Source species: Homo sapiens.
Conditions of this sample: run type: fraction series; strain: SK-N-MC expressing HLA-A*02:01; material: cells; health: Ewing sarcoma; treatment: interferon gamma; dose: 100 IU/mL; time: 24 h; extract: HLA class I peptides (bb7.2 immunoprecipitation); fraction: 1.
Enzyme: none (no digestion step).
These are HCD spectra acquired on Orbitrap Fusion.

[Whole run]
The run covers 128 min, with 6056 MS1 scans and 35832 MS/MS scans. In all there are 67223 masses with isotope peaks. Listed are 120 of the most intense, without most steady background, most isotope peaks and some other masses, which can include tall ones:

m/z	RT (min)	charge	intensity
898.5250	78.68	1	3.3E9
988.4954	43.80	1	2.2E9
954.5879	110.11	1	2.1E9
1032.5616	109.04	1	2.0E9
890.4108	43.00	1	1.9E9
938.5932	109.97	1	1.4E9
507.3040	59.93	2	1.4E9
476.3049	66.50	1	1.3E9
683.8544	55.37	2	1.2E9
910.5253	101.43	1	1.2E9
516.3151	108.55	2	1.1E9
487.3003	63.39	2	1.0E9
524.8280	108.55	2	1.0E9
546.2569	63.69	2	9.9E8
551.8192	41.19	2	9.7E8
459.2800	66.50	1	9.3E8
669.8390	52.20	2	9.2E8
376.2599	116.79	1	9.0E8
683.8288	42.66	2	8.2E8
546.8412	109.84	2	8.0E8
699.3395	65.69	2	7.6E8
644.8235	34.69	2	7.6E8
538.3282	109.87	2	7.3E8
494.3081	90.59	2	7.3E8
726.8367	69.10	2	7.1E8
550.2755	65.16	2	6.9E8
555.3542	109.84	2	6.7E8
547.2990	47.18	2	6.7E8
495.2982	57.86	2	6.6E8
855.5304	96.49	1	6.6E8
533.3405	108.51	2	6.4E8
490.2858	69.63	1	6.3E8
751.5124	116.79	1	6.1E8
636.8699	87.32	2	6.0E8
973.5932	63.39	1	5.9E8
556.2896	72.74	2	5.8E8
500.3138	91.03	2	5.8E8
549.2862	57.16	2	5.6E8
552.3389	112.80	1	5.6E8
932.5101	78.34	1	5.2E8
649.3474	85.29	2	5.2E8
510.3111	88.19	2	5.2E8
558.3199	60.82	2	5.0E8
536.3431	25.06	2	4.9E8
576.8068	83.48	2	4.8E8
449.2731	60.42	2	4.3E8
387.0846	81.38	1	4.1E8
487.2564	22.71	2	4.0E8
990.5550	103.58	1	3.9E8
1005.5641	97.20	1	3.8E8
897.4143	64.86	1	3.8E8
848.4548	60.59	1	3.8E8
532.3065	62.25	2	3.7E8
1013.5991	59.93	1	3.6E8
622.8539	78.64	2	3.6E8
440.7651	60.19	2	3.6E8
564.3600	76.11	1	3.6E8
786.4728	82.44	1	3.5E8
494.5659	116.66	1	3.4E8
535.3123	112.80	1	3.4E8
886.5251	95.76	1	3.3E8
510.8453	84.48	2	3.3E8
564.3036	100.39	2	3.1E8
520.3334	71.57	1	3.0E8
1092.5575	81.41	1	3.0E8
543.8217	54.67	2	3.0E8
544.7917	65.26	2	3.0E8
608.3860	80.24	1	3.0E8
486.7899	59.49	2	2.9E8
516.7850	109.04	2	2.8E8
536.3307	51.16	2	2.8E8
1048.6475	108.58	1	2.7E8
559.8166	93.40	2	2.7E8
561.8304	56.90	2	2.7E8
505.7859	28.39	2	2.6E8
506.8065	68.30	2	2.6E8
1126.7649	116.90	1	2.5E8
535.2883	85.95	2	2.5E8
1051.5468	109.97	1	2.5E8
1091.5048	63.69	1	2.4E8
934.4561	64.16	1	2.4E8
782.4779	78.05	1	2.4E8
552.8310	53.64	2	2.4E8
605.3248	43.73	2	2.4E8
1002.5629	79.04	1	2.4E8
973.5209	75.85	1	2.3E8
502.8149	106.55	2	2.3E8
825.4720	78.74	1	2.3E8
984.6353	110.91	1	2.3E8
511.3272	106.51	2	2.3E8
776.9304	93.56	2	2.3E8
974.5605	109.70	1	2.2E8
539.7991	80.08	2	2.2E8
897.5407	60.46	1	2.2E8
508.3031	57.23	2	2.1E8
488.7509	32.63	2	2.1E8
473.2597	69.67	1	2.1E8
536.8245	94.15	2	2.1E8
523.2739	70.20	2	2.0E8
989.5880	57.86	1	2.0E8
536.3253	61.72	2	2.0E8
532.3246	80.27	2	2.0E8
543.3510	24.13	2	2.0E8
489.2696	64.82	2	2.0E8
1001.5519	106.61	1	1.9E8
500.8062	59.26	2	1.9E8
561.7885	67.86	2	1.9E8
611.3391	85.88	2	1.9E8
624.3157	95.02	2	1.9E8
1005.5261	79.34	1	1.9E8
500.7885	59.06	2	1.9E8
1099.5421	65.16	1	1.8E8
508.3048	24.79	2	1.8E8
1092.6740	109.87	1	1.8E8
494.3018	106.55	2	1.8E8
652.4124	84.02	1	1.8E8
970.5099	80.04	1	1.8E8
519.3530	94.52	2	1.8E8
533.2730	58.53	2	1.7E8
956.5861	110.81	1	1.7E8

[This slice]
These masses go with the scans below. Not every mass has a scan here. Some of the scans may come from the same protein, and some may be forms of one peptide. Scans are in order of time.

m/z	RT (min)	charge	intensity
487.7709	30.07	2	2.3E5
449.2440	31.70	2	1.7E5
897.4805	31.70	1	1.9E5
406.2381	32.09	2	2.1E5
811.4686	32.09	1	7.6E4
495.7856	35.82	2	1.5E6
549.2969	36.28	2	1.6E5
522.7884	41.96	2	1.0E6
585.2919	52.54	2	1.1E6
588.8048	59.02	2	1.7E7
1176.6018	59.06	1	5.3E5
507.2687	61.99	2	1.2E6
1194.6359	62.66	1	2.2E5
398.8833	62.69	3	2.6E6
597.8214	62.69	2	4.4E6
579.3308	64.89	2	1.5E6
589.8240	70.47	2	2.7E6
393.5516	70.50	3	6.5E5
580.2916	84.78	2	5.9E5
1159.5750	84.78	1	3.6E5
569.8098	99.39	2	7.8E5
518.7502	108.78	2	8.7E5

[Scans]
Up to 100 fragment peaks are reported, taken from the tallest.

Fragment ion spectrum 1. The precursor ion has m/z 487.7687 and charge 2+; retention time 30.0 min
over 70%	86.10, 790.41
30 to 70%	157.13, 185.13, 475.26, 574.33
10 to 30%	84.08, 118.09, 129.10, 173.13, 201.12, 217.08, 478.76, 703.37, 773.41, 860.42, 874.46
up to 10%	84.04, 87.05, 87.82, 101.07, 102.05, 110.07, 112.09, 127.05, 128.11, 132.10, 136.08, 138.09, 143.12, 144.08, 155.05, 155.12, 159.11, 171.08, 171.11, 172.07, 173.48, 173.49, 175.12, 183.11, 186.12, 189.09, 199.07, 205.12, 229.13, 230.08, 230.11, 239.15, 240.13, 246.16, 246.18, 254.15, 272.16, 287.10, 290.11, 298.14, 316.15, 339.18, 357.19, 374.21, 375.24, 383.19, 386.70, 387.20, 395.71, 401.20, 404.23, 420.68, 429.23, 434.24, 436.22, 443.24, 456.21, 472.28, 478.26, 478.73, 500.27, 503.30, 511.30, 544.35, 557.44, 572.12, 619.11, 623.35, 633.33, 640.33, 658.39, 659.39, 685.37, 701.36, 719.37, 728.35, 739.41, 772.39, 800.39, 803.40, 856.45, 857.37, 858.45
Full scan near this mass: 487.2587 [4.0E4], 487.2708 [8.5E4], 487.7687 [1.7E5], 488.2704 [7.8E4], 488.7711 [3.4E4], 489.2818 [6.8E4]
Possible peptides: {"ALSEVTQRA": "99%"}
Identified fragments:
  84.04 Imm-E-H2O
  86.10 Imm-L/I
  101.07 Imm-Q
  102.05 Imm-E
  112.09 Imm-R-NH3
  157.13 a(2)
  185.13 b(2)
  189.09 internal SE-CO
  199.07 internal SE-H2O
  217.08 internal SE
  229.13 y(2)-NH3
  230.11 internal TQ
  246.16 y(2)
  254.15 b(3)-H2O
  272.16 b(3)
  357.19 y(3)-NH3
  374.21 y(3)
  383.19 b(4)-H2O
  386.70 y(7)-H2O++
  395.71 y(7)++
  401.20 b(4)
  434.24 b(8)-H2O++
  443.24 b(8)++
  472.28 a(5)
  475.26 y(4)
  478.76 precursor-H2O++
  500.27 b(5)
  574.33 y(5)
  685.37 y(6)-H2O
  703.37 y(6)
  772.39 y(7)-H2O
  790.41 y(7)
Further peaks fit a co-eluting peptide: VTDNGLQKV (2+), giving y(1) 118.09, b(2) 201.12, y(2) 246.18, b(3) 316.15, y(5) 544.35, y(6) 658.39, y(7) 773.41, b(8) 856.45, y(8) 874.46

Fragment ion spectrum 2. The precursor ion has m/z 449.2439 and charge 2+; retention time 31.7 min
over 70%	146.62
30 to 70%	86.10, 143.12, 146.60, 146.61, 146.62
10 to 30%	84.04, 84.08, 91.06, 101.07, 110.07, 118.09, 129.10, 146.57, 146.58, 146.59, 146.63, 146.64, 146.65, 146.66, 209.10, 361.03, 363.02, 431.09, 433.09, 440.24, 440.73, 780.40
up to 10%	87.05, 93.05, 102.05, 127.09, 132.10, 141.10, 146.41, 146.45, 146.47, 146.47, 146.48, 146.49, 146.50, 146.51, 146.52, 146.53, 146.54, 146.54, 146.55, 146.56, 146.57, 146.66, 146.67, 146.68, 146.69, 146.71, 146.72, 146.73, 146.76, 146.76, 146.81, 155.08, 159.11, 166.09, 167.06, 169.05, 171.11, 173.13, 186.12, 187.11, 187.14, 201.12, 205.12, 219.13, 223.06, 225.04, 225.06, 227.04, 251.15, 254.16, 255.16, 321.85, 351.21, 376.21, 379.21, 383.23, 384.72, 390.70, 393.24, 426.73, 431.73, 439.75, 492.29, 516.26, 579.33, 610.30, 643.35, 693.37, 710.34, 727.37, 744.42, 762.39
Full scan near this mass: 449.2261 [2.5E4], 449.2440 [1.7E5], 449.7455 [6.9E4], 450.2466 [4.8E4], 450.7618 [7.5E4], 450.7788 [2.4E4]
Possible peptides: {"AVAHLSNSV": "99%"}
Identified fragments:
  86.10 Imm-L/I
  87.05 Imm-N
  110.07 Imm-H
  118.09 y(1)
  143.12 a(2)
  171.11 b(2)
  187.11 y(2)-H2O
  205.12 y(2)
  351.21 a(4)
  379.21 b(4)
  390.70 b(8)++
  440.24 precursor-H2O++
  440.73 precursor-NH3++
  492.29 b(5)
  579.33 b(6)
  693.37 b(7)
  710.34 y(7)-NH3
  727.37 y(7)
  762.39 b(8)-H2O
  780.40 b(8)

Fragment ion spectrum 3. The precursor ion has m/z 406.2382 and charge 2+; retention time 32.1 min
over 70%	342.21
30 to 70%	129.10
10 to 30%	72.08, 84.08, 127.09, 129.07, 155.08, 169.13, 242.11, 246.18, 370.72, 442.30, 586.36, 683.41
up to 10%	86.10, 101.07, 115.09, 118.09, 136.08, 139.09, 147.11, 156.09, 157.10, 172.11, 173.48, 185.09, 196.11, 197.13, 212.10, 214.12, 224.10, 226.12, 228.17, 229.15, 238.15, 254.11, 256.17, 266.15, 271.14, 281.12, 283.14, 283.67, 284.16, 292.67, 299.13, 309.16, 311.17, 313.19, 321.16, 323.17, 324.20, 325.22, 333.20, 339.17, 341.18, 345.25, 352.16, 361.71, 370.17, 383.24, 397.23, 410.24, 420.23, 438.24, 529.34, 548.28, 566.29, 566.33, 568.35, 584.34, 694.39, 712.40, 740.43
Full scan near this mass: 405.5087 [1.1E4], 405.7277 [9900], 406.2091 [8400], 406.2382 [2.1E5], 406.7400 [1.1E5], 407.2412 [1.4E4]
Possible peptides: {"AGPGSPVKV": "99%"}
Identified fragments:
  72.08 Imm-V
  84.08 Imm-K-NH3
  101.07 a(2)
  118.09 y(1)
  127.09 internal GP-CO
  129.07 b(2)
  155.08 internal GP
  157.10 internal SP-CO
  169.13 internal PV-CO
  185.09 internal SP
  197.13 internal PV
  212.10 internal GPG
  224.10 internal PGS-H2O
  226.12 b(3)
  228.17 y(2)-H2O
  229.15 y(2)-NH3
  242.11 internal PGS
  246.18 y(2)
  256.17 y(5)-H2O++
  266.15 internal SPV-H2O
  283.14 b(4)
  284.16 internal SPV
  299.13 internal GPGS
  325.22 internal PVK
  333.20 y(7)-H2O++
  339.17 internal PGSP
  341.18 internal GSPV
  342.21 y(7)++
  345.25 y(3)
  352.16 b(5)-H2O
  361.71 y(8)-H2O++
  370.17 b(5)
  370.72 y(8)++
  397.23 precursor-H2O++
  438.24 internal PGSPV
  442.30 y(4)
  529.34 y(5)
  548.28 b(7)-H2O
  566.29 b(7)
  566.33 internal PGSPVK
  568.35 y(6)-H2O
  586.36 y(6)
  683.41 y(7)
  694.39 b(8)
  740.43 y(8)

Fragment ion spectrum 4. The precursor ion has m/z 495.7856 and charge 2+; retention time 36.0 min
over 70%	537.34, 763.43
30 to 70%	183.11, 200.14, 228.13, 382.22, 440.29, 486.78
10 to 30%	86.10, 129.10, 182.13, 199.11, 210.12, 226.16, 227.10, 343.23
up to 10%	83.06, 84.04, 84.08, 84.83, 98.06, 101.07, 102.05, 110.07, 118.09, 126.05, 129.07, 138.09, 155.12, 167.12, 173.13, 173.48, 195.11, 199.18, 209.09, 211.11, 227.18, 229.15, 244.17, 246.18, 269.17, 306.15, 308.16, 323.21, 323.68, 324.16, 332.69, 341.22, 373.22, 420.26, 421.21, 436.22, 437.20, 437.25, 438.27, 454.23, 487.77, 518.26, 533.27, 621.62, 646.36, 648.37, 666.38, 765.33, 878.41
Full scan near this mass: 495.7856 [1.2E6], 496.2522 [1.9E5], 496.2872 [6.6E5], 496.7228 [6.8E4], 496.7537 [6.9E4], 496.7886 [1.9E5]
Possible peptides: {"QVPEPPPKV": "99%"}
Identified fragments:
  84.04 Imm-E-H2O
  84.08 Imm-K-NH3
  101.07 a(1)
  102.05 Imm-E
  118.09 y(1)
  167.12 internal PP-CO
  195.11 internal PP
  199.11 internal PE-CO
  200.14 a(2)
  209.09 internal PE-H2O
  210.12 b(2)-H2O
  211.11 b(2)-NH3
  226.16 internal PK
  227.10 internal PE
  228.13 b(2)
  229.15 y(2)-NH3
  246.18 y(2)
  269.17 y(5)++
  306.15 internal PEP-H2O
  308.16 b(3)-NH3
  323.21 internal PPK
  324.16 internal PEP
  343.23 y(3)
  373.22 y(7)-H2O++
  382.22 y(7)++
  420.26 internal PPPK
  421.21 internal PEPP
  436.22 b(4)-H2O
  437.20 b(4)-NH3
  437.25 b(8)++
  440.29 y(4)
  454.23 b(4)
  486.78 precursor-H2O++
  518.26 internal PEPPP
  533.27 b(5)-H2O
  537.34 y(5)
  646.36 internal PEPPPK
  648.37 y(6)-H2O
  666.38 y(6)
  763.43 y(7)

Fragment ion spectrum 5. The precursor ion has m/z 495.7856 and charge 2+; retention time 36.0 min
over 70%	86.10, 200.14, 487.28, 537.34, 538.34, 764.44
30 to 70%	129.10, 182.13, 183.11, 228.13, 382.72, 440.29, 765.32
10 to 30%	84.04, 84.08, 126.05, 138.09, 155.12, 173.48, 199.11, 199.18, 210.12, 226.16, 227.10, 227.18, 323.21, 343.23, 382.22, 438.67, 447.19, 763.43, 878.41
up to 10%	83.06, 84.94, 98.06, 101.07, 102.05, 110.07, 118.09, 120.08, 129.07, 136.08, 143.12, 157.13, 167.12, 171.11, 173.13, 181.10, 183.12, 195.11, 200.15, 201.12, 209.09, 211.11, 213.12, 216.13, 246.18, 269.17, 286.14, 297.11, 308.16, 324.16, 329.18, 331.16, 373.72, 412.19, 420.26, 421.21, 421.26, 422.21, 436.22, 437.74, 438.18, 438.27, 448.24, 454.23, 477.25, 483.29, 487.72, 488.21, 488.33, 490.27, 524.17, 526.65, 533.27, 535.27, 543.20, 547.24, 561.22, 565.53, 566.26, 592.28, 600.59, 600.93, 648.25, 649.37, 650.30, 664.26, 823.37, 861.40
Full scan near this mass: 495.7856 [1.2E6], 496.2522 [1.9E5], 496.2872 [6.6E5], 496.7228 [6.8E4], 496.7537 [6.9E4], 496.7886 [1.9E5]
Same precursor as scan 4 and at about the same time. Recurring here: that scan's y(1), y(2), y(3), y(4), y(5), y(5)++, y(7) and y(7)++.
Possible peptides: {"QVPEPPPKV": "99%"}
Identified fragments:
  84.04 Imm-E-H2O
  84.08 Imm-K-NH3
  101.07 a(1)
  102.05 Imm-E
  118.09 y(1)
  200.14 a(2)
  210.12 b(2)-H2O
  211.11 b(2)-NH3
  228.13 b(2)
  246.18 y(2)
  269.17 y(5)++
  308.16 b(3)-NH3
  323.21 internal PPK
  324.16 internal PEP
  343.23 y(3)
  382.22 y(7)++
  420.26 internal PPPK
  421.21 internal PEPP
  436.22 b(4)-H2O
  440.29 y(4)
  454.23 b(4)
  533.27 b(5)-H2O
  537.34 y(5)
  763.43 y(7)

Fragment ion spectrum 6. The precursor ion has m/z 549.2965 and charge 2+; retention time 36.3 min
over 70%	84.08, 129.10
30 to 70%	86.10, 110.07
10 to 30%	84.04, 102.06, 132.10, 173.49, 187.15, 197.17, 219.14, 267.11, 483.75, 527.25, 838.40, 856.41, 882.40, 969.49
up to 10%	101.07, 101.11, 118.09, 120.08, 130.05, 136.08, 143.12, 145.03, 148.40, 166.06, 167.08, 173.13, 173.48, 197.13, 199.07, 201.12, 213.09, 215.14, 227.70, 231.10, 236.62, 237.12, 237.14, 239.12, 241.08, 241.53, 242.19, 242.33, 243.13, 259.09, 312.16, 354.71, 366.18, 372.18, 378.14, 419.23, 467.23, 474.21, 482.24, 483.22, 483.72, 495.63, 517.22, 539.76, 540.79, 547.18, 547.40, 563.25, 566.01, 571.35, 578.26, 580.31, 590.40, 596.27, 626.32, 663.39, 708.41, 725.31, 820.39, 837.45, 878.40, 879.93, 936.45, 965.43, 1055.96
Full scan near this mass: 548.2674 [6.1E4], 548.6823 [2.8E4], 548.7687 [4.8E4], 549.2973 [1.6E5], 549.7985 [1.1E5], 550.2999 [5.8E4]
Possible peptides: {"KLTEVHEEL": "99%"}
Identified fragments:
  84.04 Imm-E-H2O
  84.08 Imm-K-NH3
  86.10 Imm-L/I
  101.11 a(1)
  102.06 Imm-E
  110.07 Imm-H
  132.10 y(1)
  242.19 b(2)
  243.13 y(2)-H2O
  354.71 b(6)++
  366.18 internal EVH
  372.18 y(3)-H2O
  419.23 b(7)++
  467.23 internal TEVH
  483.75 b(8)++
  527.25 y(4)
  540.79 precursor-NH3++
  571.35 b(5)
  626.32 y(5)
  708.41 b(6)
  837.45 b(7)
  838.40 y(7)-H2O
  856.41 y(7)
  969.49 y(8)

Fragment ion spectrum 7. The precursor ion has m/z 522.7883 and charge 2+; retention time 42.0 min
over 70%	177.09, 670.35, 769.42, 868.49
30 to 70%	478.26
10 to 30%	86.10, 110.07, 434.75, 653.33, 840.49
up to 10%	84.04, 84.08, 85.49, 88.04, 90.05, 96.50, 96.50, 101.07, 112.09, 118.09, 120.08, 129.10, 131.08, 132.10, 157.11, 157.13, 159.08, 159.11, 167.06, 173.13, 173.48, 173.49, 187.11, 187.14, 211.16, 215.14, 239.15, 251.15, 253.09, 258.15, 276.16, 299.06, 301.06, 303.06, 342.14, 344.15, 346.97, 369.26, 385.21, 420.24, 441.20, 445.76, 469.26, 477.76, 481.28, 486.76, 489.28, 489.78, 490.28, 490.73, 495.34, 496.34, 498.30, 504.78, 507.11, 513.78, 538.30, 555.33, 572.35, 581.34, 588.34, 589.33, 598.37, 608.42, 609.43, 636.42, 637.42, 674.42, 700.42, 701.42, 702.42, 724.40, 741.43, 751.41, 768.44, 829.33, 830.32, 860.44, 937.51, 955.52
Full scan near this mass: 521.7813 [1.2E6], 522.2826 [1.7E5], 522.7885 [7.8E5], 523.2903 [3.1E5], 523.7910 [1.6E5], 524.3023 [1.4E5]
Possible peptides: {"RVIEGDVVSA": "99%"}
Identified fragments:
  84.04 Imm-E-H2O
  86.10 Imm-L/I
  88.04 Imm-D
  90.05 y(1)
  112.09 Imm-R-NH3
  159.08 y(2)-H2O
  159.11 internal VS-CO
  177.09 y(2)
  187.11 internal VS
  239.15 b(2)-NH3
  258.15 y(3)-H2O
  276.16 y(3)
  369.26 b(3)
  385.21 b(7)++
  434.75 b(8)++
  469.26 b(9)-H2O++
  478.26 b(9)++
  481.28 b(4)-NH3
  498.30 b(4)
  513.78 precursor-H2O++
  538.30 b(5)-NH3
  555.33 b(5)
  653.33 b(6)-NH3
  670.35 b(6)
  741.43 a(7)
  751.41 b(7)-H2O
  769.42 b(7)
  840.49 a(8)
  868.49 b(8)
  937.51 b(9)-H2O
  955.52 b(9)

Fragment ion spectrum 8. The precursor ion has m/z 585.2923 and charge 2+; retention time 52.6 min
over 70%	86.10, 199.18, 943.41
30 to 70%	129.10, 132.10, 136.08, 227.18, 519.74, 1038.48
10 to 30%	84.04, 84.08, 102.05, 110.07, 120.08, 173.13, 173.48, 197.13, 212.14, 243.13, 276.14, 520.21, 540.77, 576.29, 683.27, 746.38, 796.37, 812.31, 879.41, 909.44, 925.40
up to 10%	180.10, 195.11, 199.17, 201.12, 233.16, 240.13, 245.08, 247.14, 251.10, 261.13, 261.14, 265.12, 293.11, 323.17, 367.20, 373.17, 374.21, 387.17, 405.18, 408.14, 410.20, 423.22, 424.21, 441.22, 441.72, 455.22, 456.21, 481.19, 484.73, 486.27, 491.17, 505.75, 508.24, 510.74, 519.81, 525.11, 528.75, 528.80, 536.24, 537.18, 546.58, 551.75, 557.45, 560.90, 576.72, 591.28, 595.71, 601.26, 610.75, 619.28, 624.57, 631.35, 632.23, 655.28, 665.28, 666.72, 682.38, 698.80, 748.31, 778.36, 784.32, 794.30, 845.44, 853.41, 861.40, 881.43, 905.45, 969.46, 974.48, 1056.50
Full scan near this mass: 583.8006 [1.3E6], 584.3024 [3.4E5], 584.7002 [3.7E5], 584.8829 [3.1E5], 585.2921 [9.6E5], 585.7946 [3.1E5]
Possible peptides: {"LIM(ox)KEDYEL": "99%"}
Identified fragments:
  84.04 Imm-E-H2O
  84.08 Imm-K-NH3
  86.10 Imm-L/I
  102.05 Imm-E
  132.10 y(1)
  136.08 Imm-Y
  199.18 a(2)
  227.18 b(2)
  243.13 y(2)-H2O
  245.08 internal ED
  261.13 internal IM(ox)
  261.14 y(2)
  265.12 internal YE-CO
  276.14 internal M(ox)K
  293.11 internal YE
  373.17 internal KED
  374.21 b(3)
  387.17 internal M(ox)KE-H2O
  405.18 internal M(ox)KE
  408.14 internal EDY
  424.21 y(3)
  455.22 b(7)++
  510.74 b(8)-H2O++
  519.74 b(8)++
  520.21 internal M(ox)KED
  528.75 y(8)++
  536.24 internal KEDY
  537.18 internal EDYE
  576.29 precursor-H2O++
  631.35 b(5)
  682.38 b(6)-CH4SO
  746.38 b(6)
  778.36 y(6)-H2O
  796.37 y(6)
  845.44 b(7)-CH4SO
  879.41 y(7)-CH4SO
  909.44 b(7)
  925.40 y(7)-H2O
  943.41 y(7)
  974.48 b(8)-CH4SO
  1038.48 b(8)
  1056.50 y(8)

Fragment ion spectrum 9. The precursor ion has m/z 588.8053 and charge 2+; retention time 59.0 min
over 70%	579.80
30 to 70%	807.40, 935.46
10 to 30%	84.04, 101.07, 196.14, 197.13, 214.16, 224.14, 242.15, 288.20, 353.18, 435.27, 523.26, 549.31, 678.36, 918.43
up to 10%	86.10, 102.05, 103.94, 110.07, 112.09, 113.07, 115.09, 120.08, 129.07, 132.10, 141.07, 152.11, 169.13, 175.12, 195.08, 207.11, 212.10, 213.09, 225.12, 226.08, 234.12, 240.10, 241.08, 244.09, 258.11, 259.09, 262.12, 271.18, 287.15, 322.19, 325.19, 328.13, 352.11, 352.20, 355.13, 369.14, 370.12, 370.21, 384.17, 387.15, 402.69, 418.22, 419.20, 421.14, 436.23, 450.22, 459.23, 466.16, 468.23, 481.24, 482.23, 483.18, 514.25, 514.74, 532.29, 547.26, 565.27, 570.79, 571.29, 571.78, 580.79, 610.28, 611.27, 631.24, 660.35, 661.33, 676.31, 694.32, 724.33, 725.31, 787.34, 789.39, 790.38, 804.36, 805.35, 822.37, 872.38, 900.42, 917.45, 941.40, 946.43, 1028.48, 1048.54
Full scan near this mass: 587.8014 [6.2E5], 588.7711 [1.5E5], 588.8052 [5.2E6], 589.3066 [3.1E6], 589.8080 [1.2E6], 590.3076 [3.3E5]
Possible peptides: {"QLQEENFRL": "99%"}
Identified fragments:
  84.04 Imm-E-H2O
  86.10 Imm-L/I
  101.07 a(1)
  102.05 Imm-E
  112.09 Imm-R-NH3
  120.08 Imm-F
  132.10 y(1)
  214.16 a(2)
  224.14 b(2)-H2O
  225.12 b(2)-NH3
  226.08 internal EN-H2O
  234.12 internal NF-CO
  240.10 internal QE-H2O
  241.08 internal EE-H2O
  242.15 b(2)
  244.09 internal EN
  258.11 internal QE
  259.09 internal EE
  262.12 internal NF
  271.18 y(2)-NH3
  288.20 y(2)
  352.20 b(3)-H2O
  353.18 b(3)-NH3
  369.14 internal QEE-H2O
  370.21 b(3)
  387.15 internal QEE
  418.22 internal NFR
  435.27 y(3)
  459.23 y(7)-H2O++
  468.23 y(7)++
  481.24 b(4)-H2O
  482.23 b(4)-NH3
  514.25 b(8)-H2O++
  514.74 b(8)-NH3++
  523.26 b(8)++
  532.29 y(4)-NH3
  547.26 internal ENFR
  549.31 y(4)
  579.80 precursor-H2O++
  610.28 b(5)-H2O
  611.27 b(5)-NH3
  660.35 y(5)-H2O
  661.33 y(5)-NH3
  678.36 y(5)
  724.33 b(6)-H2O
  725.31 b(6)-NH3
  789.39 y(6)-H2O
  790.38 y(6)-NH3
  807.40 y(6)
  872.38 b(7)-NH3
  917.45 y(7)-H2O
  918.43 y(7)-NH3
  935.46 y(7)
  1028.48 b(8)-NH3
  1048.54 y(8)

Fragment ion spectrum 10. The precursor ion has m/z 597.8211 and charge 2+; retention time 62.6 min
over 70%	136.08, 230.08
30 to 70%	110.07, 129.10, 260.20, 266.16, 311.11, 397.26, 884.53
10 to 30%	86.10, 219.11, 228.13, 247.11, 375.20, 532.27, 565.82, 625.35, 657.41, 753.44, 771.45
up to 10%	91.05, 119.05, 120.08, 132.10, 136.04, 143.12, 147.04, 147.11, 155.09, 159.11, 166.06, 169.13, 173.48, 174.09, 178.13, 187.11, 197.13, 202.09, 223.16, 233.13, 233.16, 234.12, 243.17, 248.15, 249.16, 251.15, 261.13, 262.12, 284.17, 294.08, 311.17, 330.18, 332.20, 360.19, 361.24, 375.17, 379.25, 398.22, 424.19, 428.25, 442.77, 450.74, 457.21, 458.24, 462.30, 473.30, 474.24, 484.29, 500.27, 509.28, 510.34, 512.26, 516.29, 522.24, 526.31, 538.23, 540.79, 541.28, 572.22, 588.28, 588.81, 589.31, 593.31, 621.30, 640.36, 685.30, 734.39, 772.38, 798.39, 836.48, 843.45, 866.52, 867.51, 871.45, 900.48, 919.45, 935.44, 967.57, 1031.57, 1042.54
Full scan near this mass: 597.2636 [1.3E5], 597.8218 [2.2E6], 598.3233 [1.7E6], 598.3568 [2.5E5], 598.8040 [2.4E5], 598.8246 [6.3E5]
Possible peptides: {"YM(ox)INFIHKL": "99%"}
Identified fragments:
  86.10 Imm-L/I
  110.07 Imm-H
  120.08 Imm-F
  132.10 y(1)
  136.08 Imm-Y
  223.16 internal IH-CO
  228.13 internal IN
  233.13 internal M(ox)I-CO
  234.12 internal NF-CO
  243.17 y(2)-NH3
  247.11 b(2)-CH4SO
  251.15 internal IH
  260.20 y(2)
  261.13 internal M(ox)I
  262.12 internal NF
  266.16 internal HK
  311.11 b(2)
  360.19 b(3)-CH4SO
  375.17 internal M(ox)IN
  375.20 internal INF
  379.25 y(3)-H2O
  397.26 y(3)
  398.22 internal FIH
  424.19 b(3)
  442.77 y(7)++
  474.24 b(4)-CH4SO
  484.29 y(8)-CH4SO++
  510.34 y(4)
  512.26 internal NFIH
  516.29 y(8)++
  522.24 internal M(ox)INF
  526.31 internal FIHK
  532.27 b(8)++
  538.23 b(4)
  565.82 precursor-CH4SO++
  588.81 precursor-H2O++
  589.31 precursor-NH3++
  621.30 b(5)-CH4SO
  657.41 y(5)
  685.30 b(5)
  734.39 b(6)-CH4SO
  771.45 y(6)
  798.39 b(6)
  867.51 y(7)-NH3
  871.45 b(7)-CH4SO
  884.53 y(7)
  935.44 b(7)
  967.57 y(8)-CH4SO
  1031.57 y(8)

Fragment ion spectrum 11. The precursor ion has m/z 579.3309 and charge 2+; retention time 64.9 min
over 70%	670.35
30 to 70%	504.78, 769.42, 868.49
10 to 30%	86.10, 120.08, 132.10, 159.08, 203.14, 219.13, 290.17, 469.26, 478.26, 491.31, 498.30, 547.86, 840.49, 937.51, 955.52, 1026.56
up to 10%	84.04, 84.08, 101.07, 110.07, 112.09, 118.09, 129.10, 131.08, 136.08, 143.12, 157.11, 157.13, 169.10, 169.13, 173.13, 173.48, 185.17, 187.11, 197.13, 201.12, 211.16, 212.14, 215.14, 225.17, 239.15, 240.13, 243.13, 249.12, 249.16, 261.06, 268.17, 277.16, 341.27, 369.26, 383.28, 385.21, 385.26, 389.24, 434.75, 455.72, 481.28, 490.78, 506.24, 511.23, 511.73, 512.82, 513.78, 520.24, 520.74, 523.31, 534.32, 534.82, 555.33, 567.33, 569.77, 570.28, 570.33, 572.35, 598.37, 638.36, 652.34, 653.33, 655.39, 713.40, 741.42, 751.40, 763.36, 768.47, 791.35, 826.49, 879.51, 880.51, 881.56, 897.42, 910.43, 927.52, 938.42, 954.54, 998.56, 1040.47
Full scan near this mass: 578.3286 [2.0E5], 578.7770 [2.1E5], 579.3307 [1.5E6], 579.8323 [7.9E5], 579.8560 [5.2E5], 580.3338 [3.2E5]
Against scan 7, the neutral mass is about 113.09 Da heavier. Recurring here: scan 7's b(5), b(6), b(7), b(7)++, b(8), b(8)++, b(9) and b(9)++. Moved by the same mass: that scan's y(1) to 203.14 (y(2) here), y(2) to 290.17 (y(3) here), y(3) to 389.24 (y(4) here).
Possible peptides: {"RVIEGDVVSAL": "99%"}
Identified fragments:
  84.04 Imm-E-H2O
  86.10 Imm-L/I
  112.09 Imm-R-NH3
  131.08 internal SA-CO
  132.10 y(1)
  159.08 internal SA
  169.10 internal VS-H2O
  187.11 internal VS
  203.14 y(2)
  215.14 internal IE-CO
  239.15 b(2)-NH3
  243.13 internal IE
  290.17 y(3)
  341.27 a(3)
  369.26 b(3)
  385.21 b(7)++
  389.24 y(4)
  434.75 b(8)++
  469.26 b(9)-H2O++
  478.26 b(9)++
  481.28 b(4)-NH3
  498.30 b(4)
  504.78 b(10)-H2O++
  513.78 b(10)++
  555.33 b(5)
  570.33 precursor-H2O++
  652.34 b(6)-H2O
  653.33 b(6)-NH3
  670.35 b(6)
  741.42 a(7)
  751.40 b(7)-H2O
  769.42 b(7)
  840.49 a(8)
  868.49 b(8)
  927.52 a(9)
  937.51 b(9)-H2O
  955.52 b(9)
  998.56 a(10)
  1026.56 b(10)

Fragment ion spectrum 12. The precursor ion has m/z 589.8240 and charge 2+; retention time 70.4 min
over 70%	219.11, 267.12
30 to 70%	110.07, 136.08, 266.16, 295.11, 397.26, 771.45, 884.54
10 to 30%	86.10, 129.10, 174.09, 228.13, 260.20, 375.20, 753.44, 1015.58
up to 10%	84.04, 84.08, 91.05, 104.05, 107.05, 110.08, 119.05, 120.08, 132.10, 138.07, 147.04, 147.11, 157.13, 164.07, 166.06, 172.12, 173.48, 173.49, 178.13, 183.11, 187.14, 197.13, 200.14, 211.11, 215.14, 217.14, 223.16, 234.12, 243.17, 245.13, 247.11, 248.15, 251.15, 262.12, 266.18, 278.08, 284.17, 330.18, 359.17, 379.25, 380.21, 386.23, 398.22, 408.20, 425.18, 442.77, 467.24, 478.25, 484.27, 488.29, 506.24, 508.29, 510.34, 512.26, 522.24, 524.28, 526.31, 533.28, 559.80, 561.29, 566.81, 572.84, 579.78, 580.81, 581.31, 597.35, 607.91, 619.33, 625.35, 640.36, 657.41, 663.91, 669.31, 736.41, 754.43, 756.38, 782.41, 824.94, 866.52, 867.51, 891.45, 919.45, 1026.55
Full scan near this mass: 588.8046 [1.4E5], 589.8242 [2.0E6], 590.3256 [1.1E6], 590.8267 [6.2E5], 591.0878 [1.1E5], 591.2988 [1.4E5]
Against scan 10, the neutral mass is about 15.99 Da lighter. Shared peaks include scan 10's y(1), y(2), y(3), y(4), y(5), y(6), y(7) and y(7)++. Moved by the same mass: that scan's b(2) to 295.11, b(3) to 408.20, b(4) to 522.24, b(5) to 669.31, b(7) to 919.45.
Possible peptides: {"YMINFIHKL": "99%"}
Identified fragments:
  84.08 Imm-K-NH3
  86.10 Imm-L/I
  104.05 Imm-M
  110.07 Imm-H
  120.08 Imm-F
  132.10 y(1)
  136.08 Imm-Y
  200.14 internal IN-CO
  217.14 internal MI-CO
  223.16 internal IH-CO
  228.13 internal IN
  234.12 internal NF-CO
  243.17 y(2)-NH3
  245.13 internal MI
  251.15 internal IH
  260.20 y(2)
  262.12 internal NF
  266.16 internal HK
  267.12 a(2)
  295.11 b(2)
  359.17 internal MIN
  375.20 internal INF
  379.25 y(3)-H2O
  386.23 y(6)++
  397.26 y(3)
  398.22 internal FIH
  408.20 b(3)
  442.77 y(7)++
  488.29 internal INFI
  506.24 internal MINF
  508.29 y(8)++
  510.34 y(4)
  512.26 internal NFIH
  522.24 b(4)
  524.28 b(8)++
  526.31 internal FIHK
  580.81 precursor-H2O++
  581.31 precursor-NH3++
  657.41 y(5)
  669.31 b(5)
  771.45 y(6)
  867.51 y(7)-NH3
  884.54 y(7)
  891.45 a(7)
  919.45 b(7)
  1015.58 y(8)

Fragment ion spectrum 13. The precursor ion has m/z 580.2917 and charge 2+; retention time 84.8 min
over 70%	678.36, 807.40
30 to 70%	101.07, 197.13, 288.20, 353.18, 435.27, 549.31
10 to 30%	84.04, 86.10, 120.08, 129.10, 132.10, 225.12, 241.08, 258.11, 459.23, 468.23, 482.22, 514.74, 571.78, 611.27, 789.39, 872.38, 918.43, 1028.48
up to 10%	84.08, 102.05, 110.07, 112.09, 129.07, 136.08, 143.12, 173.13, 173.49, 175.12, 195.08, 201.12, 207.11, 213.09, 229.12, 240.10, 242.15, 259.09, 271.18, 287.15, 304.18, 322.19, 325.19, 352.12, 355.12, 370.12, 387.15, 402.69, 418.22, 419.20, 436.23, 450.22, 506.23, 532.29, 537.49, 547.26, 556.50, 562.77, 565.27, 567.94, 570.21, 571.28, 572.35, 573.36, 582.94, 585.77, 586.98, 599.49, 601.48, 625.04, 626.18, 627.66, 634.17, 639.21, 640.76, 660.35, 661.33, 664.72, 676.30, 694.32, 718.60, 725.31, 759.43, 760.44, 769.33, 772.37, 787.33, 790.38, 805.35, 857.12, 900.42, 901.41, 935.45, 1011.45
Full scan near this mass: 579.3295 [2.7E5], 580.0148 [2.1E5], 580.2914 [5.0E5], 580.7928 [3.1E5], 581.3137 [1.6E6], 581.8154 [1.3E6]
Relative to scan 9, this peptide measures about 17.03 Da lighter. Shared peaks include scan 9's y(1), y(2), y(3), y(4), y(5), y(6), y(7) and y(7)++. Moved by the same mass, divided by the ion's charge: that scan's b(2) to 225.12, b(3) to 353.18, b(8)++ to 514.74.
Possible peptides: {"(pyro)-QLQEENFRL": "99%"}
Identified fragments:
  84.04 a(1)
  86.10 Imm-L/I
  101.07 Imm-Q
  102.05 Imm-E
  112.09 Imm-R-NH3
  120.08 Imm-F
  132.10 y(1)
  197.13 a(2)
  207.11 b(2)-H2O
  225.12 b(2)
  240.10 internal QE-H2O
  241.08 internal EE-H2O
  242.15 internal LQ
  258.11 internal QE
  259.09 internal EE
  271.18 y(2)-NH3
  288.20 y(2)
  304.18 internal FR
  325.19 a(3)
  353.18 b(3)
  387.15 internal QEE
  418.22 internal NFR
  435.27 y(3)
  459.23 y(7)-H2O++
  468.23 y(7)++
  482.22 b(4)
  506.23 b(8)-NH3++
  514.74 b(8)++
  532.29 y(4)-NH3
  547.26 internal ENFR
  549.31 y(4)
  571.28 precursor-H2O++
  571.78 precursor-NH3++
  611.27 b(5)
  660.35 y(5)-H2O
  661.33 y(5)-NH3
  678.36 y(5)
  725.31 b(6)
  789.39 y(6)-H2O
  790.38 y(6)-NH3
  807.40 y(6)
  872.38 b(7)
  918.43 y(7)-NH3
  935.45 y(7)
  1011.45 b(8)-NH3
  1028.48 b(8)

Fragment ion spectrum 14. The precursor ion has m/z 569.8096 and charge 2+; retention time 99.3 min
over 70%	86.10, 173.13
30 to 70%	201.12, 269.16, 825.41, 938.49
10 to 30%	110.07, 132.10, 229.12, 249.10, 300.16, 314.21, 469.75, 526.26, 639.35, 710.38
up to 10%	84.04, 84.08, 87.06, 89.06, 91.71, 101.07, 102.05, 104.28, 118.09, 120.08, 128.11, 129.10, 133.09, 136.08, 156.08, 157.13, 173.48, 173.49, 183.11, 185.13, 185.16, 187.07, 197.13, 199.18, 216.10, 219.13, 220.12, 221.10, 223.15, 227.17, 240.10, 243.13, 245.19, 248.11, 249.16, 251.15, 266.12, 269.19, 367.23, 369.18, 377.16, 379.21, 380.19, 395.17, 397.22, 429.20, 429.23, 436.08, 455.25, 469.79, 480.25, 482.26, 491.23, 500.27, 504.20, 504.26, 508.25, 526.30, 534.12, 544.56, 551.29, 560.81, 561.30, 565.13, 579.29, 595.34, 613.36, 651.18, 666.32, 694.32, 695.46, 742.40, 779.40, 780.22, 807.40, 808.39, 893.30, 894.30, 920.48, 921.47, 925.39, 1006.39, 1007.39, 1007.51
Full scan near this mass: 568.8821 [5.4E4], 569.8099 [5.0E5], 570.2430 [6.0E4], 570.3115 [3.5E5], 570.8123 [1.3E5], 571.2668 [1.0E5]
Possible peptides: {"SLLDALEQHL": "99%"}
Identified fragments:
  84.04 Imm-E-H2O
  86.10 Imm-L/I
  101.07 Imm-Q
  102.05 Imm-E
  110.07 Imm-H
  132.10 y(1)
  157.13 internal AL-CO
  173.13 a(2)
  183.11 b(2)-H2O
  185.13 internal AL
  187.07 internal DA
  199.18 internal LL-CO
  201.12 b(2)
  227.17 internal LL
  229.12 internal LD
  243.13 internal LE
  251.15 y(2)-H2O
  266.12 internal QH
  269.16 y(2)
  300.16 internal LDA
  314.21 b(3)
  377.16 internal EQH-H2O
  379.21 y(3)-H2O
  380.19 y(3)-NH3
  395.17 internal EQH
  397.22 y(3)
  429.20 internal DALE
  429.23 b(4)
  469.75 y(8)++
  482.26 b(5)-H2O
  500.27 b(5)
  504.26 b(9)++
  508.25 y(4)-H2O
  526.26 y(4)
  560.81 precursor-H2O++
  561.30 precursor-NH3++
  595.34 b(6)-H2O
  613.36 b(6)
  639.35 y(5)
  710.38 y(6)
  742.40 b(7)
  807.40 y(7)-H2O
  808.39 y(7)-NH3
  825.41 y(7)
  920.48 y(8)-H2O
  921.47 y(8)-NH3
  938.49 y(8)
  1007.51 b(9)

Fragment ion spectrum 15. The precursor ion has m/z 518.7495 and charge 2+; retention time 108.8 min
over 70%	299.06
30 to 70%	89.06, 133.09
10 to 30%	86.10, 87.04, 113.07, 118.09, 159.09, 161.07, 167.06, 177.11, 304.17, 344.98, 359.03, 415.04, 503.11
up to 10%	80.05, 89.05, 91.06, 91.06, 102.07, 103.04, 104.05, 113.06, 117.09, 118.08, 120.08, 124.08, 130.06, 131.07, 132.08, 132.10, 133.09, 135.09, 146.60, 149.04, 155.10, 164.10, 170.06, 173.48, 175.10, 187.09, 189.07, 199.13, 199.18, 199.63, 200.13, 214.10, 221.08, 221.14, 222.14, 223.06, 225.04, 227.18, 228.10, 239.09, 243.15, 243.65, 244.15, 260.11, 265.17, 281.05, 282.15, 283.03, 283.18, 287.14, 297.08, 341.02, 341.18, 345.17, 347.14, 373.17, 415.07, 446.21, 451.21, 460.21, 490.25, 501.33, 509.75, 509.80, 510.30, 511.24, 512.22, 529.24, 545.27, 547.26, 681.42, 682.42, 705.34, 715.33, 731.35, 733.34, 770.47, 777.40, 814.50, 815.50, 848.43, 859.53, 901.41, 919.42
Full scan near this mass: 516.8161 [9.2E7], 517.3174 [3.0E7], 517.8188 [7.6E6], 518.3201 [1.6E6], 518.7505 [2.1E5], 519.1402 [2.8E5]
Possible peptides: {"GMASSIWWV": "50%", "GMASSLWWV": "50%"}
These differ only by I and L, which have the same mass.
Identified fragments under the best match:
  86.10 Imm-L/I
  104.05 Imm-M
  118.09 y(1)
  159.09 Imm-W
  161.07 a(2)
  189.07 b(2)
  260.11 b(3)
  304.17 y(2)
  347.14 b(4)
  490.25 y(3)
  509.75 precursor-H2O++
  529.24 b(6)-H2O
  547.26 b(6)
  705.34 a(7)
  715.33 b(7)-H2O
  733.34 b(7)
  777.40 y(6)
  848.43 y(7)
  901.41 b(8)-H2O
  919.42 b(8)

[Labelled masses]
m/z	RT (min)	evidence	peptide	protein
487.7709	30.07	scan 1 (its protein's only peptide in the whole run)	ALSEVTQRA	KBTBD2 (rests on one peptide)
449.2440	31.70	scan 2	AVAHLSNSV	RAPGEF3
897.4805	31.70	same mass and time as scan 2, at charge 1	AVAHLSNSV	RAPGEF3
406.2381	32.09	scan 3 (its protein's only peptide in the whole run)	AGPGSPVKV	SIX5 (rests on one peptide)
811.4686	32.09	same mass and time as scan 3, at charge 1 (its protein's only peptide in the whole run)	AGPGSPVKV	SIX5 (rests on one peptide)
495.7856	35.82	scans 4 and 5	QVPEPPPKV	ZHX2
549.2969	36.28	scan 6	KLTEVHEEL	HOOK1
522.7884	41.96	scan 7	RVIEGDVVSA	LIMS1
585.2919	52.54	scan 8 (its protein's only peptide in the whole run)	LIM(ox)KEDYEL	RIPK2 (rests on one peptide)
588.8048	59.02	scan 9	QLQEENFRL	HOOK1 (or a close relative)
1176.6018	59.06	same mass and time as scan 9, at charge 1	QLQEENFRL	HOOK1 (or a close relative)
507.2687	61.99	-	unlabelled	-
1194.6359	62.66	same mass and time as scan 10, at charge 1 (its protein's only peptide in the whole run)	YM(ox)INFIHKL	TEAD1 (or a close relative) (rests on one peptide)
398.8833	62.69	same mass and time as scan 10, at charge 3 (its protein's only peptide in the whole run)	YM(ox)INFIHKL	TEAD1 (or a close relative) (rests on one peptide)
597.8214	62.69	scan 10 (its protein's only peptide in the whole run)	YM(ox)INFIHKL	TEAD1 (or a close relative) (rests on one peptide)
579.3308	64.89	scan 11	RVIEGDVVSAL	LIMS1
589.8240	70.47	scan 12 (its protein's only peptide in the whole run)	YMINFIHKL	TEAD1 (or a close relative) (rests on one peptide)
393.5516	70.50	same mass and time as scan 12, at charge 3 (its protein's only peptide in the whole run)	YMINFIHKL	TEAD1 (or a close relative) (rests on one peptide)
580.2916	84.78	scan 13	(pyro)-QLQEENFRL	HOOK1 (or a close relative)
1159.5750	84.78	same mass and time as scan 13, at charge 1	(pyro)-QLQEENFRL	HOOK1 (or a close relative)
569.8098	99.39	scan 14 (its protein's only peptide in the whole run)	SLLDALEQHL	PICALM (rests on one peptide)
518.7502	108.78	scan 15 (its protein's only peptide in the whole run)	GMASSIWWV (I or L uncertain)	FZD5 (or a close relative) (rests on one peptide)

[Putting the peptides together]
- Scans 6, 9 and 13: 2 peptides of Protein Hook homolog 1 (HOOK1, Q9UJC3). These scans cover residues 256-264 and 556-564 of its 728 residues. 1 of the peptides could also come from a close relative.
- Scans 7 and 11: 2 peptides of LIM and senescent cell antigen-like-containing domain protein 1 (LIMS1, P48059). These scans cover residues 257-267 of its 325 residues.